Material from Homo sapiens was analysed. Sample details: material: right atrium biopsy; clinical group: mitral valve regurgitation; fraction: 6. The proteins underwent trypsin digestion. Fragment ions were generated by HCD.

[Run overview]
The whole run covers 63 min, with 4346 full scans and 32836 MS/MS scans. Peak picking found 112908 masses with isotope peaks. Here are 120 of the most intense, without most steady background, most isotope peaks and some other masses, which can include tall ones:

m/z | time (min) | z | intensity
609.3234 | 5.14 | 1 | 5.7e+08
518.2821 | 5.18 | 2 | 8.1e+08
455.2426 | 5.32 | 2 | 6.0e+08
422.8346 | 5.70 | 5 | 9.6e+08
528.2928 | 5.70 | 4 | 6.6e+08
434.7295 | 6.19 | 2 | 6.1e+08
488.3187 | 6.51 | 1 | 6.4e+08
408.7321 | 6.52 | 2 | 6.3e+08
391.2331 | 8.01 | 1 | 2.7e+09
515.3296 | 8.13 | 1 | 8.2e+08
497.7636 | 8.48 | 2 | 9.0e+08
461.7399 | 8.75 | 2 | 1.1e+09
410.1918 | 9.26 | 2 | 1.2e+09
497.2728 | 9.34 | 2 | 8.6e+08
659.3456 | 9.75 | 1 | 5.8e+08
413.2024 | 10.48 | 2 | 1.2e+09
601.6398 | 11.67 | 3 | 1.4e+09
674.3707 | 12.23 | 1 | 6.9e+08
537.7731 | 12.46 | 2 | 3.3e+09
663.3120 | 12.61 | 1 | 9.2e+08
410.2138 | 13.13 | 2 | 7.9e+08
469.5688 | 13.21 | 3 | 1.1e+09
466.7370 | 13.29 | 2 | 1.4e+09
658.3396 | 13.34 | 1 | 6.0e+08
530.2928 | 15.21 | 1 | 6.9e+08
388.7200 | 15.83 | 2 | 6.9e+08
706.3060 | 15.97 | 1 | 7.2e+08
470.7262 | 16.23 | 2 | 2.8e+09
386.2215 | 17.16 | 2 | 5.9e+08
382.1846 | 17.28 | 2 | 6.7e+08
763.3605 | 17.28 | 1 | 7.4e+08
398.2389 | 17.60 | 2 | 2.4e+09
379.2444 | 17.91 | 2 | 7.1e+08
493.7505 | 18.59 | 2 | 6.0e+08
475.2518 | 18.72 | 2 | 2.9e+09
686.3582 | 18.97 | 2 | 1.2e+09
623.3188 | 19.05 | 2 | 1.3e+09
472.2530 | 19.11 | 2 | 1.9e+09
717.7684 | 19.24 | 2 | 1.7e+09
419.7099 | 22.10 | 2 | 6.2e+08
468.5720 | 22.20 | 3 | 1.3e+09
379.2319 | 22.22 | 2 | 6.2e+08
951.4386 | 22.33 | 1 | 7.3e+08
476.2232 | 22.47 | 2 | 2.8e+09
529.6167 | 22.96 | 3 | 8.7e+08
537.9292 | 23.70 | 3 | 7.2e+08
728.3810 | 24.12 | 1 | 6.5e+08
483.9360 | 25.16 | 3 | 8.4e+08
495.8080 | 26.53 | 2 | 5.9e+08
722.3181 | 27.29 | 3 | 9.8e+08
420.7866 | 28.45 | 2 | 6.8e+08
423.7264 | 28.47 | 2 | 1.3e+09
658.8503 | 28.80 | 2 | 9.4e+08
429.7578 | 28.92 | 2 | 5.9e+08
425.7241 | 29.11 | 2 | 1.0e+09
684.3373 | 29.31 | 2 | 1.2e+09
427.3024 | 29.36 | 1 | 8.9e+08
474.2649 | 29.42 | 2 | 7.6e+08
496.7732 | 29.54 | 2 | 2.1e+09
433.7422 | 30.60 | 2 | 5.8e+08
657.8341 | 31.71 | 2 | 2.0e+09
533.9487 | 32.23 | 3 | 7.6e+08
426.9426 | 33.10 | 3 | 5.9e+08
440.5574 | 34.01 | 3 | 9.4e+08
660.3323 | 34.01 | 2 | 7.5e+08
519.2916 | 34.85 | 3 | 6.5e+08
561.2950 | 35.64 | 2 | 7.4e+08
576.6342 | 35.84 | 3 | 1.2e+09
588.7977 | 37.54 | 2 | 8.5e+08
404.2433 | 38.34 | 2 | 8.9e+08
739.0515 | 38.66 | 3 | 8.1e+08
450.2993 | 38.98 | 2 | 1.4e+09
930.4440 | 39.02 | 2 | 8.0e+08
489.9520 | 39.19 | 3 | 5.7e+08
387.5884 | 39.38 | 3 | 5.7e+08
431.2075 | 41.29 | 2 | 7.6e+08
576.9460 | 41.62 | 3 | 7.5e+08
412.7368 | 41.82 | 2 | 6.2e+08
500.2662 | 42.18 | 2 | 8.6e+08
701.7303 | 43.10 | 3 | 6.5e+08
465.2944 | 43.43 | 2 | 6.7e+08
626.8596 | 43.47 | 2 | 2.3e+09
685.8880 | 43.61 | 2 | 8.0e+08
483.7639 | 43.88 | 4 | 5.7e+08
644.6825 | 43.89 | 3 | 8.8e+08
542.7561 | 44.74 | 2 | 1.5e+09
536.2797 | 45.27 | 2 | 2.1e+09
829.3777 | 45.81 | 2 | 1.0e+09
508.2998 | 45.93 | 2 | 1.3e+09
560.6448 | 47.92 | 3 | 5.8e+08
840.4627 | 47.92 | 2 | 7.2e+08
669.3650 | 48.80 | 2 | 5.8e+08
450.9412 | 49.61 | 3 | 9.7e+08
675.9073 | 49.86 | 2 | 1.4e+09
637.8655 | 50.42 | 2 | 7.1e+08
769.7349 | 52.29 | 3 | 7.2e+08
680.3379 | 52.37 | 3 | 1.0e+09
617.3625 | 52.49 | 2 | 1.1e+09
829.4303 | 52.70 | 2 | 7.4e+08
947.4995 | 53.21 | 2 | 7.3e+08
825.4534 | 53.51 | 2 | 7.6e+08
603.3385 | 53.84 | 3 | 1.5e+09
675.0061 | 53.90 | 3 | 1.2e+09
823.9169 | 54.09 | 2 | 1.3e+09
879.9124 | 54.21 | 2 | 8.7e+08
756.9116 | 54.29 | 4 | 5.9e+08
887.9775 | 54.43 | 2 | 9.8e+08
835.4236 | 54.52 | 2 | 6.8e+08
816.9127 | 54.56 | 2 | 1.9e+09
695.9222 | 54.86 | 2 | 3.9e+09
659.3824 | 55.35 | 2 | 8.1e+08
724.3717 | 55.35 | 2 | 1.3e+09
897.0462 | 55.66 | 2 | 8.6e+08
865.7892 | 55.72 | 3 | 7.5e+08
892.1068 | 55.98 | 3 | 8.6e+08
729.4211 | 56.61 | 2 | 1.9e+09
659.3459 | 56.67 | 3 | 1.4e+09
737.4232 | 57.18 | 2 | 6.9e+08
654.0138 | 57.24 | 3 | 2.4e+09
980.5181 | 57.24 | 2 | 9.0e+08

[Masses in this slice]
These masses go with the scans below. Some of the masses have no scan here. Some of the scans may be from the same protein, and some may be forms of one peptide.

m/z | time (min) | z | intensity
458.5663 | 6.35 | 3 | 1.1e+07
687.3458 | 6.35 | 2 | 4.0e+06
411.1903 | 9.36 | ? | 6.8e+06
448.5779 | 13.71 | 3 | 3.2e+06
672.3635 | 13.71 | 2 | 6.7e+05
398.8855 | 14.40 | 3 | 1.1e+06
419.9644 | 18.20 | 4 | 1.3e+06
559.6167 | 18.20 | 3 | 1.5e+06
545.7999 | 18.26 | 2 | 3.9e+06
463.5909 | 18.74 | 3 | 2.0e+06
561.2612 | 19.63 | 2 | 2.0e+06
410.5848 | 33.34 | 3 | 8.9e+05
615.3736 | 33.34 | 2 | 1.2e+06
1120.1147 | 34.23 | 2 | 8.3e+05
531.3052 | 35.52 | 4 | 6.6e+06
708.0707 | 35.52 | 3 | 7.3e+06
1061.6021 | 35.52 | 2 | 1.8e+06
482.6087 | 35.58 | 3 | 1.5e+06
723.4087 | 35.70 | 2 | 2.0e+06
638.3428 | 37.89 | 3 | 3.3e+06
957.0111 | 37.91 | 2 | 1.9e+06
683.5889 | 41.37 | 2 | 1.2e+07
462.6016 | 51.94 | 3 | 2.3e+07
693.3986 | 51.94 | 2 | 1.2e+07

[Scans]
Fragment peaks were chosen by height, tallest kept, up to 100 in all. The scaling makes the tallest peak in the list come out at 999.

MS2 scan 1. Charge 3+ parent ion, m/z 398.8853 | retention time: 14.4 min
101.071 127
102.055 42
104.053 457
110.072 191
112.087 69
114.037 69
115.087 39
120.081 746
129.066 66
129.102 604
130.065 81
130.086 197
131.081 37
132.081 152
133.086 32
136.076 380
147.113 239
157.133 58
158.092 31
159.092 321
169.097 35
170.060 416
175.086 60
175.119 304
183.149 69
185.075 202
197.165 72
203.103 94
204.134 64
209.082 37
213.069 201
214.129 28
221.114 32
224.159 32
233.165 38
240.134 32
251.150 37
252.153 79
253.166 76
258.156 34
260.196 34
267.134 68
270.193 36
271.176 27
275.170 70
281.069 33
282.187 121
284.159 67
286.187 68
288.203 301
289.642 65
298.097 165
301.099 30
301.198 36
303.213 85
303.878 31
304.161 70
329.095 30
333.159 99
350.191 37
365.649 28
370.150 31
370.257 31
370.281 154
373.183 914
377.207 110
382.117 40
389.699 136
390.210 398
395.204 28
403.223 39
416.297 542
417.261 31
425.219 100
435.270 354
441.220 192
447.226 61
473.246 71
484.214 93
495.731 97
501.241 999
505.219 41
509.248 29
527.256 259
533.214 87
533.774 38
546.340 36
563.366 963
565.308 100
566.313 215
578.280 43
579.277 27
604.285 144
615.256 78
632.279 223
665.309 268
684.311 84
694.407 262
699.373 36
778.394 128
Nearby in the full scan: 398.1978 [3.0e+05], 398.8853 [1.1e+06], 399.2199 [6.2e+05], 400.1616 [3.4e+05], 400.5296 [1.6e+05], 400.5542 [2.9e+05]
Peak annotations:
  101.071 Q immonium
  104.053 M immonium
  112.087 R-NH3 immonium
  120.081 F immonium
  129.102 y1-H2O
  130.086 y1-NH3
  147.113 y1
  258.156 b2
  270.193 int LR
  282.187 y4++
  286.187 y2-NH3
  303.213 y2
  373.183 b3
  403.223 y6-NH3++
  416.297 y3
  417.261 int FLR
  473.246 a4
  484.214 b4-NH3
  501.241 b4
  546.340 y4-NH3
  563.366 y4
  604.285 a5
  615.256 b5-NH3
  632.279 b5
  694.407 y5
Plausible peptides: {"RTDQMFLRK": "99%"}

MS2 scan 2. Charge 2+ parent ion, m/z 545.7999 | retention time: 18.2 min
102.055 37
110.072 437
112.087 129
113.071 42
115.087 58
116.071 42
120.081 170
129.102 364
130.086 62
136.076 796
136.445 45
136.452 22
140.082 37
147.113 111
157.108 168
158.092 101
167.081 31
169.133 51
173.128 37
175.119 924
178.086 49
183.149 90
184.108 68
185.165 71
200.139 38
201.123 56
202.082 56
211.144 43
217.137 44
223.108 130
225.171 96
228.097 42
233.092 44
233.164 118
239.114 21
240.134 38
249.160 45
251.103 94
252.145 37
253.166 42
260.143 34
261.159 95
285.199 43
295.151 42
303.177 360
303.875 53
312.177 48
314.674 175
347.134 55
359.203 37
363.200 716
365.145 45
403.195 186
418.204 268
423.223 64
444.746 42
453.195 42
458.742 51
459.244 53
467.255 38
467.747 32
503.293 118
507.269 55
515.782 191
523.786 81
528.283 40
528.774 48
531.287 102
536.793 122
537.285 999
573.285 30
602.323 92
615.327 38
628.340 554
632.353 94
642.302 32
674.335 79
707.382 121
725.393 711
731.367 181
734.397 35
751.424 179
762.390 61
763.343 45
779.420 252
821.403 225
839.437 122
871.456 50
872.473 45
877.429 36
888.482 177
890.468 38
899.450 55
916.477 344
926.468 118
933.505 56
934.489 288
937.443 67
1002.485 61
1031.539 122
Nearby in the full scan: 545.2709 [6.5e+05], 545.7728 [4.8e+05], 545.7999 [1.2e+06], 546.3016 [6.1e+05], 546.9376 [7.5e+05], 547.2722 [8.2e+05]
Peak annotations:
  110.072 H immonium
  112.087 R-NH3 immonium
  120.081 F immonium
  157.108 y1-H2O
  158.092 y1-NH3
  175.119 y1
  253.166 b2-NH3
  295.151 y2-NH3
  312.177 y2
  458.742 b7++
  459.244 y3
  467.747 y7++
  536.793 parent-H2O++
  537.285 parent-NH3++
  573.285 y4
  615.327 b5-NH3
  632.353 b5
  674.335 y5
  751.424 a6
  762.390 b6-NH3
  779.420 b6
  821.403 y6
  888.482 a7
  899.450 b7-NH3
  916.477 b7
  934.489 y7
Plausible peptides: {"RIFTNFHR": "70%", "RLFTNFHR": "25%"}

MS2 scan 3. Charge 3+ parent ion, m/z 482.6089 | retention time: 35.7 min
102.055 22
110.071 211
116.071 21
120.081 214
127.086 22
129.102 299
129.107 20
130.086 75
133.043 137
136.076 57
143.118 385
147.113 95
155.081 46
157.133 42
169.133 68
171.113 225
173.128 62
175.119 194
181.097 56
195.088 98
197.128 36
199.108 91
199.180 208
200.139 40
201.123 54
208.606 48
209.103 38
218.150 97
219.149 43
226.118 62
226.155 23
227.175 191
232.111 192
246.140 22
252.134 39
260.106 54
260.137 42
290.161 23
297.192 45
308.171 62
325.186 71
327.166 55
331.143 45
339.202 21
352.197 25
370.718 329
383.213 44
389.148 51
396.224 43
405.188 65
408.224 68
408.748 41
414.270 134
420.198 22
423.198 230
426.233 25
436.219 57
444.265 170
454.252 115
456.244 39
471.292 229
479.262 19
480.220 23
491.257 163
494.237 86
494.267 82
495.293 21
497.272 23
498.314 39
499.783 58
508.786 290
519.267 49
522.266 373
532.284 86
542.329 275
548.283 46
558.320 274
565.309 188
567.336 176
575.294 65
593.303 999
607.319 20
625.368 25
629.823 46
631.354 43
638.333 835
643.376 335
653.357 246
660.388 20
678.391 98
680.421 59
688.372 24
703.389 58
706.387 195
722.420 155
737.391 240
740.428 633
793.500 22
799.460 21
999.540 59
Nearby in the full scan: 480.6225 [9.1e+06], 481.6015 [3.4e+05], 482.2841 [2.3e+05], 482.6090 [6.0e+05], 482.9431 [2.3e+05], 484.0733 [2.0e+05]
Peak annotations:
  110.071 H immonium
  127.086 int GP-CO
  129.102 y1-H2O
  130.086 y1-NH3
  143.118 int GL-CO
  147.113 y1
  155.081 int GP
  169.133 int PV-CO
  171.113 int GL
  181.097 int PT-H2O
  195.088 b2
  197.128 int PV
  199.108 int PT
  200.139 y2-H2O
  201.123 y2-NH3
  218.150 y2
  226.118 int AGP
  290.161 b3-H2O
  308.171 b3
  325.186 int AGPV
  327.166 int PTAG
  370.718 y8++
  405.188 b4-H2O
  414.270 y4
  423.198 b4
  471.292 y5
  479.262 b10-H2O++
  522.266 b5
  542.329 y6
  565.309 b12++
  575.294 b6-H2O
  593.303 b6
  625.368 y7-H2O
  643.376 y7
  678.391 a7
  688.372 b7-H2O
  706.387 b7
  722.420 y8-H2O
  740.428 y8
Plausible peptides: {"HGLDVALPTAGPVAK": "99%"}

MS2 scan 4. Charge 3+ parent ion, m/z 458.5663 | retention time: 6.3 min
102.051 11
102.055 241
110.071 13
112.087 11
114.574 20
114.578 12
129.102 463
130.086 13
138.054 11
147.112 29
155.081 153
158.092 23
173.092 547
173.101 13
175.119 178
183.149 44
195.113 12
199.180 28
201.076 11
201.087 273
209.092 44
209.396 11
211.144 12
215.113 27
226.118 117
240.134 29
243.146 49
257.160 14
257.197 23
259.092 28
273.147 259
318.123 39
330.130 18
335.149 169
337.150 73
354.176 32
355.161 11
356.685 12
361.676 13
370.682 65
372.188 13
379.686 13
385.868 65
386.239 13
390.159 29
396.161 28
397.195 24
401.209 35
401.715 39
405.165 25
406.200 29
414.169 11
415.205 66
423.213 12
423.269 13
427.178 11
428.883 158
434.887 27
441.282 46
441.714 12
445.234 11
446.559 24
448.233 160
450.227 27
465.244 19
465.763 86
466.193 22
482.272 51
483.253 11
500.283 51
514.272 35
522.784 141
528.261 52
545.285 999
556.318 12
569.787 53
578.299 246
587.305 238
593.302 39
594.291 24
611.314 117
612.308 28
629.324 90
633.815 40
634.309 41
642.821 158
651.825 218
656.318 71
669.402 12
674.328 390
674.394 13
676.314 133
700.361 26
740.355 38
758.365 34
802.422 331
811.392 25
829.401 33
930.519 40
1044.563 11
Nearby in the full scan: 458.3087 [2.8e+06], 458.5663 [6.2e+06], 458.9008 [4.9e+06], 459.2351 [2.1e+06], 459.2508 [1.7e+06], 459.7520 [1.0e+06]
Peak annotations:
  102.055 E immonium
  112.087 R-NH3 immonium
  158.092 y1-NH3
  173.092 a2
  175.119 y1
  183.149 int PL-CO
  201.087 b2
  211.144 int PL
  243.146 int NK
  257.197 int KK
  259.092 int EE
  273.147 y4++
  318.123 y2-NH3
  330.130 b3
  335.149 y2
  354.176 int ENK-H2O
  372.188 int ENK
  386.239 int KKE
  401.715 y6++
  406.200 b7-H2O++
  415.205 b7++
  434.887 y10+++
  448.233 y3
  465.763 y7++
  500.283 int ENKK
  514.272 y8-NH3++
  522.784 y8++
  528.261 y4-NH3
  545.285 y4
  578.299 y9-H2O++
  587.305 y9++
  642.821 y10-H2O++
  651.825 y10++
  656.318 y5-H2O
  674.328 y5
  700.361 b6
  802.422 y6
  811.392 b7-H2O
  829.401 b7
  930.519 y7
  1044.563 y8
Plausible peptides: {"AEENKKEPLC[Carbamidomethyl]R": "99%"}

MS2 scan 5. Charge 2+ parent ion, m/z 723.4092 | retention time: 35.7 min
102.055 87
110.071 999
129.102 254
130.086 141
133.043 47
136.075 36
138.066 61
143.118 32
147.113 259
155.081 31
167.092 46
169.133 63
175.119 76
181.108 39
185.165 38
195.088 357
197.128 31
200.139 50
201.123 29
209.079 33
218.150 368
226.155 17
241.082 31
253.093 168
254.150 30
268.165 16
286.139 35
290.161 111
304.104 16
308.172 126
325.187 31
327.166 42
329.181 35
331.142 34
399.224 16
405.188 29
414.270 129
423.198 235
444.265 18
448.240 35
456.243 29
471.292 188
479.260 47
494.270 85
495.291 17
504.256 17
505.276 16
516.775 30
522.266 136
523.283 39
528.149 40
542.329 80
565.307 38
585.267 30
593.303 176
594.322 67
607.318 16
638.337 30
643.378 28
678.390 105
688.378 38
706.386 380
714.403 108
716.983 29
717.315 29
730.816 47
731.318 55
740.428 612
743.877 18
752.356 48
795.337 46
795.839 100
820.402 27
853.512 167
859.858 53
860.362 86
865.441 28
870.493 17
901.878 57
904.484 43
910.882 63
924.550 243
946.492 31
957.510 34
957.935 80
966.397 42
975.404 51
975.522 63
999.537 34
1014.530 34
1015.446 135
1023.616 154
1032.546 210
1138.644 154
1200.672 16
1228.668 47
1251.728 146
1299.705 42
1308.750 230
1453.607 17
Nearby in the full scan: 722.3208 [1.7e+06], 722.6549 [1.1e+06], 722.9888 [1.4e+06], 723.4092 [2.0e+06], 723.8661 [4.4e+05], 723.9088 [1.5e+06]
The same neutral mass as scan 3, at another charge and at about the same time. The peaks in common include that scan's b12++, y1, y2, y4, y5, y6, y7 and y8.
Peak annotations:
  110.071 H immonium
  129.102 y1-H2O
  130.086 y1-NH3
  147.113 y1
  155.081 int GP
  167.092 a2
  169.133 int PV-CO
  195.088 b2
  197.128 int PV
  200.139 y2-H2O
  201.123 y2-NH3
  218.150 y2
  254.150 int GPV
  268.165 int PVA
  286.139 int GLD
  290.161 b3-H2O
  308.172 b3
  325.187 int AGPV
  327.166 int PTAG
  399.224 int LDVA
  405.188 b4-H2O
  414.270 y4
  423.198 b4
  471.292 y5
  479.260 b10-H2O++
  494.270 a5
  504.256 b5-H2O
  516.775 b11++
  522.266 b5
  523.283 int PTAGPV
  542.329 y6
  565.307 b12++
  593.303 b6
  643.378 y7
  678.390 a7
  688.378 b7-H2O
  706.386 b7
  714.403 parent-H2O++
  740.428 y8
  853.512 y9
  904.484 b9
  924.550 y10
  957.510 b10-H2O
  975.522 b10
  1014.530 b11-H2O
  1023.616 y11
  1032.546 b11
  1138.644 y12
  1200.672 a13
  1228.668 b13
  1251.728 y13
  1299.705 b14
  1308.750 y14
Plausible peptides: {"HGLDVALPTAGPVAK": "99%"}

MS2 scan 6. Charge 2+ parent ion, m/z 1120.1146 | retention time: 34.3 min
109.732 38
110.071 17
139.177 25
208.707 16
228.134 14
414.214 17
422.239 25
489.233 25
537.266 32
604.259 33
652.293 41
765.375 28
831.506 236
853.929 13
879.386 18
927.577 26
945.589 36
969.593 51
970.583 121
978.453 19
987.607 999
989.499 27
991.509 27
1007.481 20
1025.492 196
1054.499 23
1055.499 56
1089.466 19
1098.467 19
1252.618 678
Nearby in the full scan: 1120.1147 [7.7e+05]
Peak annotations: none
Plausible peptides: no peptide assigned

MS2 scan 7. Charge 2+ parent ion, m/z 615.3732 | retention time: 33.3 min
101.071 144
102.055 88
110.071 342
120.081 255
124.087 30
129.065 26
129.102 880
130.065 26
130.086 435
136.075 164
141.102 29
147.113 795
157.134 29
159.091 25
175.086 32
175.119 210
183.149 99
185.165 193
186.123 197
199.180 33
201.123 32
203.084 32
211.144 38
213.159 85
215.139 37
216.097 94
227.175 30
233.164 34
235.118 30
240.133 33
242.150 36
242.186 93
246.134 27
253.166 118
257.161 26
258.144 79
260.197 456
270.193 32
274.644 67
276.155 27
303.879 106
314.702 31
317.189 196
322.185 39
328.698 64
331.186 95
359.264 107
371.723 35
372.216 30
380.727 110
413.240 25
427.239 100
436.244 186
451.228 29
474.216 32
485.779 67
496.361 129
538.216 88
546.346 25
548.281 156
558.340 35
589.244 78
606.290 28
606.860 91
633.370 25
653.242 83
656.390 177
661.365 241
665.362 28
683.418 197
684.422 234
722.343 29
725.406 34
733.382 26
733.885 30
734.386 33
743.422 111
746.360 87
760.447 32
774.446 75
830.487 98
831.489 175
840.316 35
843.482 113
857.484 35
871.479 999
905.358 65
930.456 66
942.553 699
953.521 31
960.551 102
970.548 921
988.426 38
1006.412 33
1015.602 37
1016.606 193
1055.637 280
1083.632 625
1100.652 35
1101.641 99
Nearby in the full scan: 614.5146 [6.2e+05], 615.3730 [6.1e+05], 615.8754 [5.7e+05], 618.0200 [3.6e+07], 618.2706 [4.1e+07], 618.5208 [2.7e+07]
Peak annotations:
  101.071 Q immonium
  129.102 y1-H2O
  130.086 y1-NH3
  147.113 y1
  185.165 int VL-CO
  199.180 int LL-CO
  213.159 int VL
  216.097 int SQ
  227.175 int LL
  242.186 y2-H2O
  253.166 b2-NH3
  260.197 y2
  270.193 b2
  328.698 b5++
  359.264 y3
  372.216 b6++
  427.239 b7-H2O++
  436.244 b7++
  485.779 b8++
  496.361 b4
  606.860 parent-NH3++
  656.390 b5
  725.406 b6-H2O
  734.386 y6
  743.422 b6
  843.482 a7
  871.479 b7
  942.553 a8
  953.521 b8-NH3
  960.551 y8
  970.548 b8
  1055.637 a9
  1083.632 b9
Plausible peptides: {"LRLLC[Carbamidomethyl]SQVLK": "99%"}

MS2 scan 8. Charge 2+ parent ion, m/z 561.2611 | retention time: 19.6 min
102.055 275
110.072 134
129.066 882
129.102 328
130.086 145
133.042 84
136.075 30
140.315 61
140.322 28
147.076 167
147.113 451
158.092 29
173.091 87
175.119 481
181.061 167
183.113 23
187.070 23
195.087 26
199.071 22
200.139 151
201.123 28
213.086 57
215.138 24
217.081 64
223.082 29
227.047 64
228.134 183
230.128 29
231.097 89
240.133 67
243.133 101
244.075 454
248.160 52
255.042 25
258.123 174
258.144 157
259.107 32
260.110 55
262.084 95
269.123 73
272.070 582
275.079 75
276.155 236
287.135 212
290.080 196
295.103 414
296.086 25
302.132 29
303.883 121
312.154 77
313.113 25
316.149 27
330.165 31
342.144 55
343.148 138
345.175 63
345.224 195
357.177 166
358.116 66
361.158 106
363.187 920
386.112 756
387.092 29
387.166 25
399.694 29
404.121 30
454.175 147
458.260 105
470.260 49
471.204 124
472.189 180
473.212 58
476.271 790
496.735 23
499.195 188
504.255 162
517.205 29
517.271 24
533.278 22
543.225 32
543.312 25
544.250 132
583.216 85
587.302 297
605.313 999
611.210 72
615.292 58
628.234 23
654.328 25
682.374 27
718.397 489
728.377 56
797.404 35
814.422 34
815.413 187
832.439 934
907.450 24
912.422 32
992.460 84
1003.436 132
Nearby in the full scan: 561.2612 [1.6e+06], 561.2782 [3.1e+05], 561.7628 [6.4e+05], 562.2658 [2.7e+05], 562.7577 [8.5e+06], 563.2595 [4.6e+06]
Peak annotations:
  102.055 a1
  129.102 y1-H2O
  130.086 y1-NH3
  133.042 C(cam) immonium
  147.113 y1
  183.113 int LS-H2O
  199.071 int SE-H2O
  200.139 int NL-CO
  201.123 int LS
  215.138 int LE-CO
  217.081 int SE
  228.134 int NL
  230.128 y4-NH3++
  243.133 int LE
  258.144 y2-H2O
  262.084 a2
  272.070 b2-H2O
  275.079 int C[Carbamidomethyl]N
  276.155 y2
  290.080 b2
  312.154 int ELS-H2O
  330.165 int ELS
  345.175 y3-H2O
  357.177 int NLE
  363.187 y3
  386.112 b3-H2O
  387.092 b3-NH3
  404.121 b3
  458.260 y4-H2O
  470.260 int NLEL
  476.271 y4
  496.735 y8++
  499.195 b4-H2O
  517.205 b4
  587.302 y5-H2O
  605.313 y5
  628.234 b5-H2O
  718.397 y6
  814.422 y7-H2O
  815.413 y7-NH3
  832.439 y7
Plausible peptides: {"EC[Carbamidomethyl]NLELSEK": "99%"}

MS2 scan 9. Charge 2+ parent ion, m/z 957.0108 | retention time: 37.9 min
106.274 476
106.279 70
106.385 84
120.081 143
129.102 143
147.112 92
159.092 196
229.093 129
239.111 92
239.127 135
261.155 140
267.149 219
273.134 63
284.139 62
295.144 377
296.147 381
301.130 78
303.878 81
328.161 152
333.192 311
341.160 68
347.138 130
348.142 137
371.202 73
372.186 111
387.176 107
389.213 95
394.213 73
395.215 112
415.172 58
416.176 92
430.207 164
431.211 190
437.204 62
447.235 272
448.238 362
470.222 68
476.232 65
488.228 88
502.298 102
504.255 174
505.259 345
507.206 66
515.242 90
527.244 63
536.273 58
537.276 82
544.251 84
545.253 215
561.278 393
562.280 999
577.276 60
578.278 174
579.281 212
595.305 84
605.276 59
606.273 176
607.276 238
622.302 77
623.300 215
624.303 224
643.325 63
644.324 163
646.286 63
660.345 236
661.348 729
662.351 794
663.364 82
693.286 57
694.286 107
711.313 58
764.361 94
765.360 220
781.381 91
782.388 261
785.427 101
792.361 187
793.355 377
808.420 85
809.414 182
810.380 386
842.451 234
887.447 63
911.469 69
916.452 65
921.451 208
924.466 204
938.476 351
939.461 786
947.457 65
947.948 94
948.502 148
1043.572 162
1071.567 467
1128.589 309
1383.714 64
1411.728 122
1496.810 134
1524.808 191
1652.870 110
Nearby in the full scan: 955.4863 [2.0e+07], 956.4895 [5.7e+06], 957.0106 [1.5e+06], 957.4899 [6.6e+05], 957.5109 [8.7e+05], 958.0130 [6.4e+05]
Peak annotations:
  120.081 F immonium
  129.102 y1-H2O
  147.112 y1
  159.092 W immonium
  261.155 y2
  371.202 y3-H2O
  372.186 y3-NH3
  389.213 y3
  502.298 y4
  785.427 y6
  842.451 y7
  887.447 b8
  948.502 parent-NH3++
  1043.572 a10
  1071.567 b10
  1128.589 b11
  1411.728 b13
  1496.810 a14
  1524.808 b14
  1652.870 b15
Plausible peptides: {"RQFAAQANAIGPWIQNK": "90%"}

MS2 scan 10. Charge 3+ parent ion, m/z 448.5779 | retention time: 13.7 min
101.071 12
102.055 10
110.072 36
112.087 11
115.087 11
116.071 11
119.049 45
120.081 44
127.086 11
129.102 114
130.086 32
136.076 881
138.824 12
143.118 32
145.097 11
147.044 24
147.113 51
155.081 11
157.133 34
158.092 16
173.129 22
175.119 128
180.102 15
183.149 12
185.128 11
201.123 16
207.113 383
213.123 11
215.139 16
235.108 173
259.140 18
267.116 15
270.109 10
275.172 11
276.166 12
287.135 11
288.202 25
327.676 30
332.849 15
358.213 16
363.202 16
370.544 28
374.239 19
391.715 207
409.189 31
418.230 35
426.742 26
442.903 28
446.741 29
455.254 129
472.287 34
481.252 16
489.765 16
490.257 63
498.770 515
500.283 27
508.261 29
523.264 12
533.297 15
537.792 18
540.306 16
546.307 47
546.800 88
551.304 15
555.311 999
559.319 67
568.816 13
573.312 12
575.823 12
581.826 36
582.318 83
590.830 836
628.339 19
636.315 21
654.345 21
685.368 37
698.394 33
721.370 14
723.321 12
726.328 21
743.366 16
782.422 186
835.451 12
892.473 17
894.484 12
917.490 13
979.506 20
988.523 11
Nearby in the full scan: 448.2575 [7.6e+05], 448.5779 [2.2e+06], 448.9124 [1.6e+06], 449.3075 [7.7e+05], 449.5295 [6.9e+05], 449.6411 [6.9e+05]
Peak annotations:
  110.072 H immonium
  112.087 R-NH3 immonium
  136.076 Y immonium
  157.133 int AL-CO
  158.092 y1-NH3
  173.129 int LS-CO
  175.119 y1
  185.128 int AL
  201.123 int LS
  207.113 a2
  235.108 b2
  259.140 y2-NH3
  276.166 y2
  332.849 y9+++
  358.213 y6++
  370.544 y10+++
  418.230 y7-NH3++
  426.742 y7++
  442.903 parent-NH3+++
  446.741 y8-NH3++
  455.254 y8++
  472.287 y4
  489.765 y9-H2O++
  490.257 y9-NH3++
  498.770 y9++
  546.307 y10-H2O++
  546.800 y10-NH3++
  555.311 y10++
  559.319 y5
  581.826 y11-H2O++
  582.318 y11-NH3++
  590.830 y11++
  698.394 y6-NH3
  835.451 y7-NH3
  892.473 y8-NH3
  979.506 y9-NH3
Plausible peptides: {"YALSGHRSPVTR": "99%"}

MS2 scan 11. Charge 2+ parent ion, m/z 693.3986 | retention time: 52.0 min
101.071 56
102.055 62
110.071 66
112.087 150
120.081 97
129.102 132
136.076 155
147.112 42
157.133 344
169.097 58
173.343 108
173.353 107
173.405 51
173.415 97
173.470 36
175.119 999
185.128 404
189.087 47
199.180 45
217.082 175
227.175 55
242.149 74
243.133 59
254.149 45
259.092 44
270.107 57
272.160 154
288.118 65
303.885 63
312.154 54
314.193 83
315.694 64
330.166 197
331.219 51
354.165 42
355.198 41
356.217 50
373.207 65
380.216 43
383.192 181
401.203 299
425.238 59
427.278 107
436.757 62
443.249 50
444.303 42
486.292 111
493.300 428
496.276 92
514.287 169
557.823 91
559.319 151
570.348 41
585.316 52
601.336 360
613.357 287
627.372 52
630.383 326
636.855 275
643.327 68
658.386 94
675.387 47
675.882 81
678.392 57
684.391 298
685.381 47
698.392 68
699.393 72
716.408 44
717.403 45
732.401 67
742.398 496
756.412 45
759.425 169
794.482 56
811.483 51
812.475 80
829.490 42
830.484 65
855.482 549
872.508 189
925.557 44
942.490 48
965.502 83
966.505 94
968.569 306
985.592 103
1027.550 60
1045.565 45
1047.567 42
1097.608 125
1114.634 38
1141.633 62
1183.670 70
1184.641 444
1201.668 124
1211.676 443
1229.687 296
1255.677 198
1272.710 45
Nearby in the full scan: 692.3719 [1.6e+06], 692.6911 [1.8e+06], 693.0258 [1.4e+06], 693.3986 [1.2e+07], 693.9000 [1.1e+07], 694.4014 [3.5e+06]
Peak annotations:
  102.055 E immonium
  112.087 R-NH3 immonium
  157.133 a2
  175.119 y1
  185.128 b2
  189.087 int SE-CO
  199.180 int LL-CO
  217.082 int SE
  227.175 int LL
  243.133 int EL
  254.149 b3-H2O
  270.107 int ASE-H2O
  272.160 b3
  288.118 int ASE
  312.154 int SEL-H2O
  314.193 y2-NH3
  330.166 int SEL
  331.219 y2
  356.217 int ELL
  373.207 a4
  380.216 y5++
  383.192 b4-H2O
  401.203 b4
  427.278 y3-NH3
  436.757 y6++
  443.249 int SELL
  444.303 y3
  486.292 a5
  493.300 y7++
  496.276 b5-H2O
  514.287 b5
  557.823 y8++
  585.316 int EWIR
  601.336 y9++
  613.357 y4-NH3
  627.372 b6
  630.383 y4
  636.855 y10++
  684.391 parent-H2O++
  742.398 y5-NH3
  756.412 b7
  759.425 y5
  855.482 y6-NH3
  872.508 y6
  942.490 b8
  968.569 y7-NH3
  985.592 y7
  1097.608 y8-NH3
  1114.634 y8
  1184.641 y9-NH3
  1201.668 y9
  1211.676 b10
  1255.677 y10-NH3
  1272.710 y10
Plausible peptides: {"LASELLEWIRR": "99%"}

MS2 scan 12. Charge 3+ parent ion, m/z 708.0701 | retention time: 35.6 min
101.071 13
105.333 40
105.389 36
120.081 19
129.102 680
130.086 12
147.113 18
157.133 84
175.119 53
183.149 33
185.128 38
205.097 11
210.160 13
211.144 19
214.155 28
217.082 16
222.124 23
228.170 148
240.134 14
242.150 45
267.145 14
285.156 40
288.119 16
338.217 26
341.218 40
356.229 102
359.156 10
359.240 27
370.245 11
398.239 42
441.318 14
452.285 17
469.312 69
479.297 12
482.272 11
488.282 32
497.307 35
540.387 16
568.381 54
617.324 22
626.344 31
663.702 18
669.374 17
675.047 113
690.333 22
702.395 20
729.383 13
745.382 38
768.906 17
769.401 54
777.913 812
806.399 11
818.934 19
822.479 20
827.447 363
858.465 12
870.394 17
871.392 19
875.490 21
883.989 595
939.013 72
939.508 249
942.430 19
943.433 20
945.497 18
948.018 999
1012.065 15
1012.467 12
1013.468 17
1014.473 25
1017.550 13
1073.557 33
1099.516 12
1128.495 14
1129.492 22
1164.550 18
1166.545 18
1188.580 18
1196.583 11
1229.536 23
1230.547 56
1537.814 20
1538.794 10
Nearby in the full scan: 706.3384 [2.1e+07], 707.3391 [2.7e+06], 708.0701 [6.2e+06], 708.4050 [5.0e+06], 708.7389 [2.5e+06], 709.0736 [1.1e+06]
Peak annotations:
  101.071 Q immonium
  157.133 int LA-CO
  175.119 y1
  185.128 int LA
  210.160 b2-H2O
  211.144 b2-NH3
  214.155 int QL-CO
  228.170 b2
  242.150 int QL
  338.217 b3-H2O
  341.218 int QLV
  356.229 b3
  359.240 y3
  370.245 int KQL
  441.318 a4
  452.285 b4-NH3
  469.312 b4
  482.272 int PIRD
  488.282 y4
  540.387 a5
  568.381 b5
  617.324 y5
  675.047 y17+++
  702.395 parent-NH3+++
  729.383 y12++
  745.382 y6
  768.906 y13-H2O++
  769.401 y13-NH3++
  777.913 y13++
  818.934 y14-NH3++
  827.447 y14++
  858.465 y7
  883.989 y15++
  939.508 y16-NH3++
  945.497 y8
  948.018 y16++
  1012.065 y17++
  1073.557 y9
  1188.580 y10
Plausible peptides: {"VKQLVPIRDQSLQEELAR": "99%"}

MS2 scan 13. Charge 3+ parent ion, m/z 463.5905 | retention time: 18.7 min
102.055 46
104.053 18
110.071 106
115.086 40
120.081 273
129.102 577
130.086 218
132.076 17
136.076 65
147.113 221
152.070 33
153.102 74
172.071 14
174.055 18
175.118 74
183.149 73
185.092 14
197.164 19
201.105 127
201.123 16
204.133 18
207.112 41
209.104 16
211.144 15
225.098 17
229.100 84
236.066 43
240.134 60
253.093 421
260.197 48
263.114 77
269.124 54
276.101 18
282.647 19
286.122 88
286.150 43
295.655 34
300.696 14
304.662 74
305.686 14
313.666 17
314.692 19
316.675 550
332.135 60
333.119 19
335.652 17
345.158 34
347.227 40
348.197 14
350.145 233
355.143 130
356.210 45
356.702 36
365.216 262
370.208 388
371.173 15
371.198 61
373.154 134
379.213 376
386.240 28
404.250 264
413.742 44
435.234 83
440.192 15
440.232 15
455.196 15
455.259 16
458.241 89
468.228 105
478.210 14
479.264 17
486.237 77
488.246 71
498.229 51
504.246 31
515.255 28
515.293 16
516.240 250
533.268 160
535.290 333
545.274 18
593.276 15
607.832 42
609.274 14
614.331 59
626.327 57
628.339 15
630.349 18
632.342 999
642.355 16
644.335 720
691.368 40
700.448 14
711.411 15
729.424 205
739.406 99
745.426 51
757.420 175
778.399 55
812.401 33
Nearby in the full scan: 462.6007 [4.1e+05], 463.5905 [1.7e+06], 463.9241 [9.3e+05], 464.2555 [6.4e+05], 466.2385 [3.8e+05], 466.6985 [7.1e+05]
Peak annotations:
  102.055 a1
  104.053 M immonium
  129.102 y1-H2O
  130.086 y1-NH3
  147.113 y1
  183.149 int LP-CO
  201.105 int PM-CO
  201.123 int SI
  211.144 int LP
  229.100 int PM
  260.197 y2
  269.124 b2-NH3
  276.101 int MGS
  286.122 int PMG
  286.150 b2
  313.666 b5-H2O++
  316.675 y6++
  347.227 y3
  370.208 b6-H2O++
  373.154 int PMGS
  379.213 b6++
  386.240 y4-H2O
  404.250 y4
  486.237 int PMGSI
  488.246 a4
  498.229 b4-H2O
  515.293 int RTEK
  516.240 b4
  535.290 y5
  614.331 y6-H2O
  626.327 b5-H2O
  632.342 y6
  644.335 b5
  729.424 a6
  739.406 b6-H2O
  745.426 y7
  757.420 b6
Plausible peptides: {"ERTEKLPMGSIK": "99%"}

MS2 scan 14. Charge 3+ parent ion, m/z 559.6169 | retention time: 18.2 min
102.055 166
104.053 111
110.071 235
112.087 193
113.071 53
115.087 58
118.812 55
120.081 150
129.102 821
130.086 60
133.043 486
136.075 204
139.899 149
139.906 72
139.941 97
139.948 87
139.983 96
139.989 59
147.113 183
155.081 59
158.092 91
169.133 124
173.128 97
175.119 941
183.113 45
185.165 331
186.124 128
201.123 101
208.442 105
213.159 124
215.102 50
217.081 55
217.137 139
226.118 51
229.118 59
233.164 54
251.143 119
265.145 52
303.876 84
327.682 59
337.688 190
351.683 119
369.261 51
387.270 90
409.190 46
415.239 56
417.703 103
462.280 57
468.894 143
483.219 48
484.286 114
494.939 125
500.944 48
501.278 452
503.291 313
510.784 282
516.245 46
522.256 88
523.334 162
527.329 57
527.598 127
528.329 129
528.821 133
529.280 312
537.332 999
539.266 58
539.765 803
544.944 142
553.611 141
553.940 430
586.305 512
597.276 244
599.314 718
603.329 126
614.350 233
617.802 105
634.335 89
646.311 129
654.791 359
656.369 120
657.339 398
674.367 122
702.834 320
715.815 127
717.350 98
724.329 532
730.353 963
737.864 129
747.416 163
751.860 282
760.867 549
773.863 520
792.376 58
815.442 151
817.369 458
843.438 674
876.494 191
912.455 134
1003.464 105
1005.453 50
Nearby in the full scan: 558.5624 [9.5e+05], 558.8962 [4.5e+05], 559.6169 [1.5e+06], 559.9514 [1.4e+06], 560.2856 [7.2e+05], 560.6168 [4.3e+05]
Peak annotations:
  104.053 M immonium
  112.087 R-NH3 immonium
  133.043 C(cam) immonium
  158.092 y1-NH3
  175.119 y1
  185.165 a2
  213.159 b2
  265.145 y4-NH3++
  337.688 y6++
  369.261 b3
  409.190 y7-NH3++
  415.239 y3-NH3
  417.703 y7++
  484.286 b4
  529.280 y4-NH3
  539.765 y9++
  553.611 parent-H2O+++
  553.940 parent-NH3+++
  586.305 y5-NH3
  597.276 y10++
  599.314 b5
  603.329 y5
  654.791 y11++
  657.339 y6-NH3
  674.367 y6
  724.329 y12-NH3++
  730.353 b6
  751.860 b13++
  773.863 y13-NH3++
  815.442 a7
  817.369 y7-NH3
  843.438 b7
  1003.464 b8
Plausible peptides: {"IVRDDMLC[Carbamidomethyl]AGNTRR": "99%"}

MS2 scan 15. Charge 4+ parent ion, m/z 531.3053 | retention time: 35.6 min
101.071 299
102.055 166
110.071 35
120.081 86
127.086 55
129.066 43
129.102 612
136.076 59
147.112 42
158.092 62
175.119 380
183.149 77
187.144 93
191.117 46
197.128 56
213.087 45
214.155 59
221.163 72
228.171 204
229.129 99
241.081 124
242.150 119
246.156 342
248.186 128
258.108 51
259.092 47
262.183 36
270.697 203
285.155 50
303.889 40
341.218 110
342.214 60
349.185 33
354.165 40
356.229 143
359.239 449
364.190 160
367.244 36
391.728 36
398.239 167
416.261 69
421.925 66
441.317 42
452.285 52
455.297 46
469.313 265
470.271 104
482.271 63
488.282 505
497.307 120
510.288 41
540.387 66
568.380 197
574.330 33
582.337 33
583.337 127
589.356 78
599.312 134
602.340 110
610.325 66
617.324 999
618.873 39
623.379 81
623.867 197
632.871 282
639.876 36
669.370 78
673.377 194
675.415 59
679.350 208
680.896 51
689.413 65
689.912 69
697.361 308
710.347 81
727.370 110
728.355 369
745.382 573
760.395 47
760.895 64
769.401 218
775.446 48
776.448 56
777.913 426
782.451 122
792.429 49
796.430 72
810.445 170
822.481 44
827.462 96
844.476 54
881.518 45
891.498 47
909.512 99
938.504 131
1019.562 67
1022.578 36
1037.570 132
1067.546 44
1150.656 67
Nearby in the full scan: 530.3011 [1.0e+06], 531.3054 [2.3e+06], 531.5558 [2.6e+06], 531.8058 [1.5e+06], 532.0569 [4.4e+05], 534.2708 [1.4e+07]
Same neutral mass as scan 12, at another charge and at about the same time. The peaks in common include scan 12's b4, b5, y1, y3, y4, y5, y6 and y13++.
Peak annotations:
  101.071 Q immonium
  102.055 E immonium
  158.092 y1-NH3
  175.119 y1
  197.128 int VP
  214.155 int QL-CO
  228.171 b2
  229.129 y2-NH3
  241.081 int EE-H2O
  242.150 int QL
  246.156 y2
  258.108 int QE
  259.092 int EE
  341.218 int QLV
  342.214 y3-NH3
  356.229 b3
  359.239 y3
  364.190 y6-H2O++
  367.244 int PIR
  441.317 a4
  452.285 b4-NH3
  469.313 b4
  470.271 y4-H2O
  482.271 int PIRD
  488.282 y4
  540.387 a5
  568.380 b5
  589.356 b10++
  599.312 y5-H2O
  617.324 y5
  623.867 b11-H2O++
  632.871 b11++
  680.896 b12-NH3++
  689.413 b12++
  689.912 b12++ isotope
  697.361 int PIRDQS
  727.370 y6-H2O
  728.355 y6-NH3
  745.382 y6
  769.401 y13-NH3++
  777.913 y13++
Plausible peptides: {"VKQLVPIRDQSLQEELAR": "99%"}

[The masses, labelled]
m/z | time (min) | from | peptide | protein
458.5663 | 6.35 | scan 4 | AEENKKEPLC[Carbamidomethyl]R | UBFD1
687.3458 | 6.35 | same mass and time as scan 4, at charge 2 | AEENKKEPLC[Carbamidomethyl]R | UBFD1
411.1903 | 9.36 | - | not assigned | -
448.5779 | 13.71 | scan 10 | YALSGHRSPVTR | PAFAH1B1
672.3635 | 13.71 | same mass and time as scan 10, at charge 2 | YALSGHRSPVTR | PAFAH1B1
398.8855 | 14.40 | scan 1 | RTDQMFLRK | PPM1F
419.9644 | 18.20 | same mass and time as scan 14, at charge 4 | IVRDDMLC[Carbamidomethyl]AGNTRR | TPSB2 (or a close relative)
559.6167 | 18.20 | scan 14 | IVRDDMLC[Carbamidomethyl]AGNTRR | TPSB2 (or a close relative)
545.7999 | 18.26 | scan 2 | RIFTNFHR (I or L uncertain) | PITPNB (or a close relative)
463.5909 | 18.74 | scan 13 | ERTEKLPMGSIK | UBFD1
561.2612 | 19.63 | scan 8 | EC[Carbamidomethyl]NLELSEK | PDE4DIP
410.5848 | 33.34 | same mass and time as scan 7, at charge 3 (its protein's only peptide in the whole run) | LRLLC[Carbamidomethyl]SQVLK | COMMD4 (rests on one peptide)
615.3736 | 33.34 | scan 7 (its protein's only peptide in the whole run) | LRLLC[Carbamidomethyl]SQVLK | COMMD4 (rests on one peptide)
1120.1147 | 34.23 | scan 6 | not assigned | -
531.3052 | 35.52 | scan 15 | VKQLVPIRDQSLQEELAR | ACTN2
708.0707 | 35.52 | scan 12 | VKQLVPIRDQSLQEELAR | ACTN2
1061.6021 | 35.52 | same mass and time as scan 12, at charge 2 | VKQLVPIRDQSLQEELAR | ACTN2
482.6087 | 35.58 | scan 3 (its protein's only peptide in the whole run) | HGLDVALPTAGPVAK | PERM1 (rests on one peptide)
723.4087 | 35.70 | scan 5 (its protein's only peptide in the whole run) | HGLDVALPTAGPVAK | PERM1 (rests on one peptide)
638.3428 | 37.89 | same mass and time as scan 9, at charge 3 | RQFAAQANAIGPWIQNK | ACTN2
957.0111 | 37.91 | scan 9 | RQFAAQANAIGPWIQNK | ACTN2
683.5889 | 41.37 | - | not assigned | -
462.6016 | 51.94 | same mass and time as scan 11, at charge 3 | LASELLEWIRR | ACTN2 (or a close relative)
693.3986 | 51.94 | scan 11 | LASELLEWIRR | ACTN2 (or a close relative)

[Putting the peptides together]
- Scans 4 and 13: 2 peptides of Ubiquitin domain-containing protein UBFD1 (UBFD1, O14562). These scans cover residues 176-186 and 246-257 of its 309 residues.
- Scans 9, 11, 12 and 15: 3 peptides of Alpha-actinin-2 (ACTN2, P35609). These scans cover residues 289-299, 614-631 and 640-656 of its 894 residues. 1 of the peptides could also come from a close relative.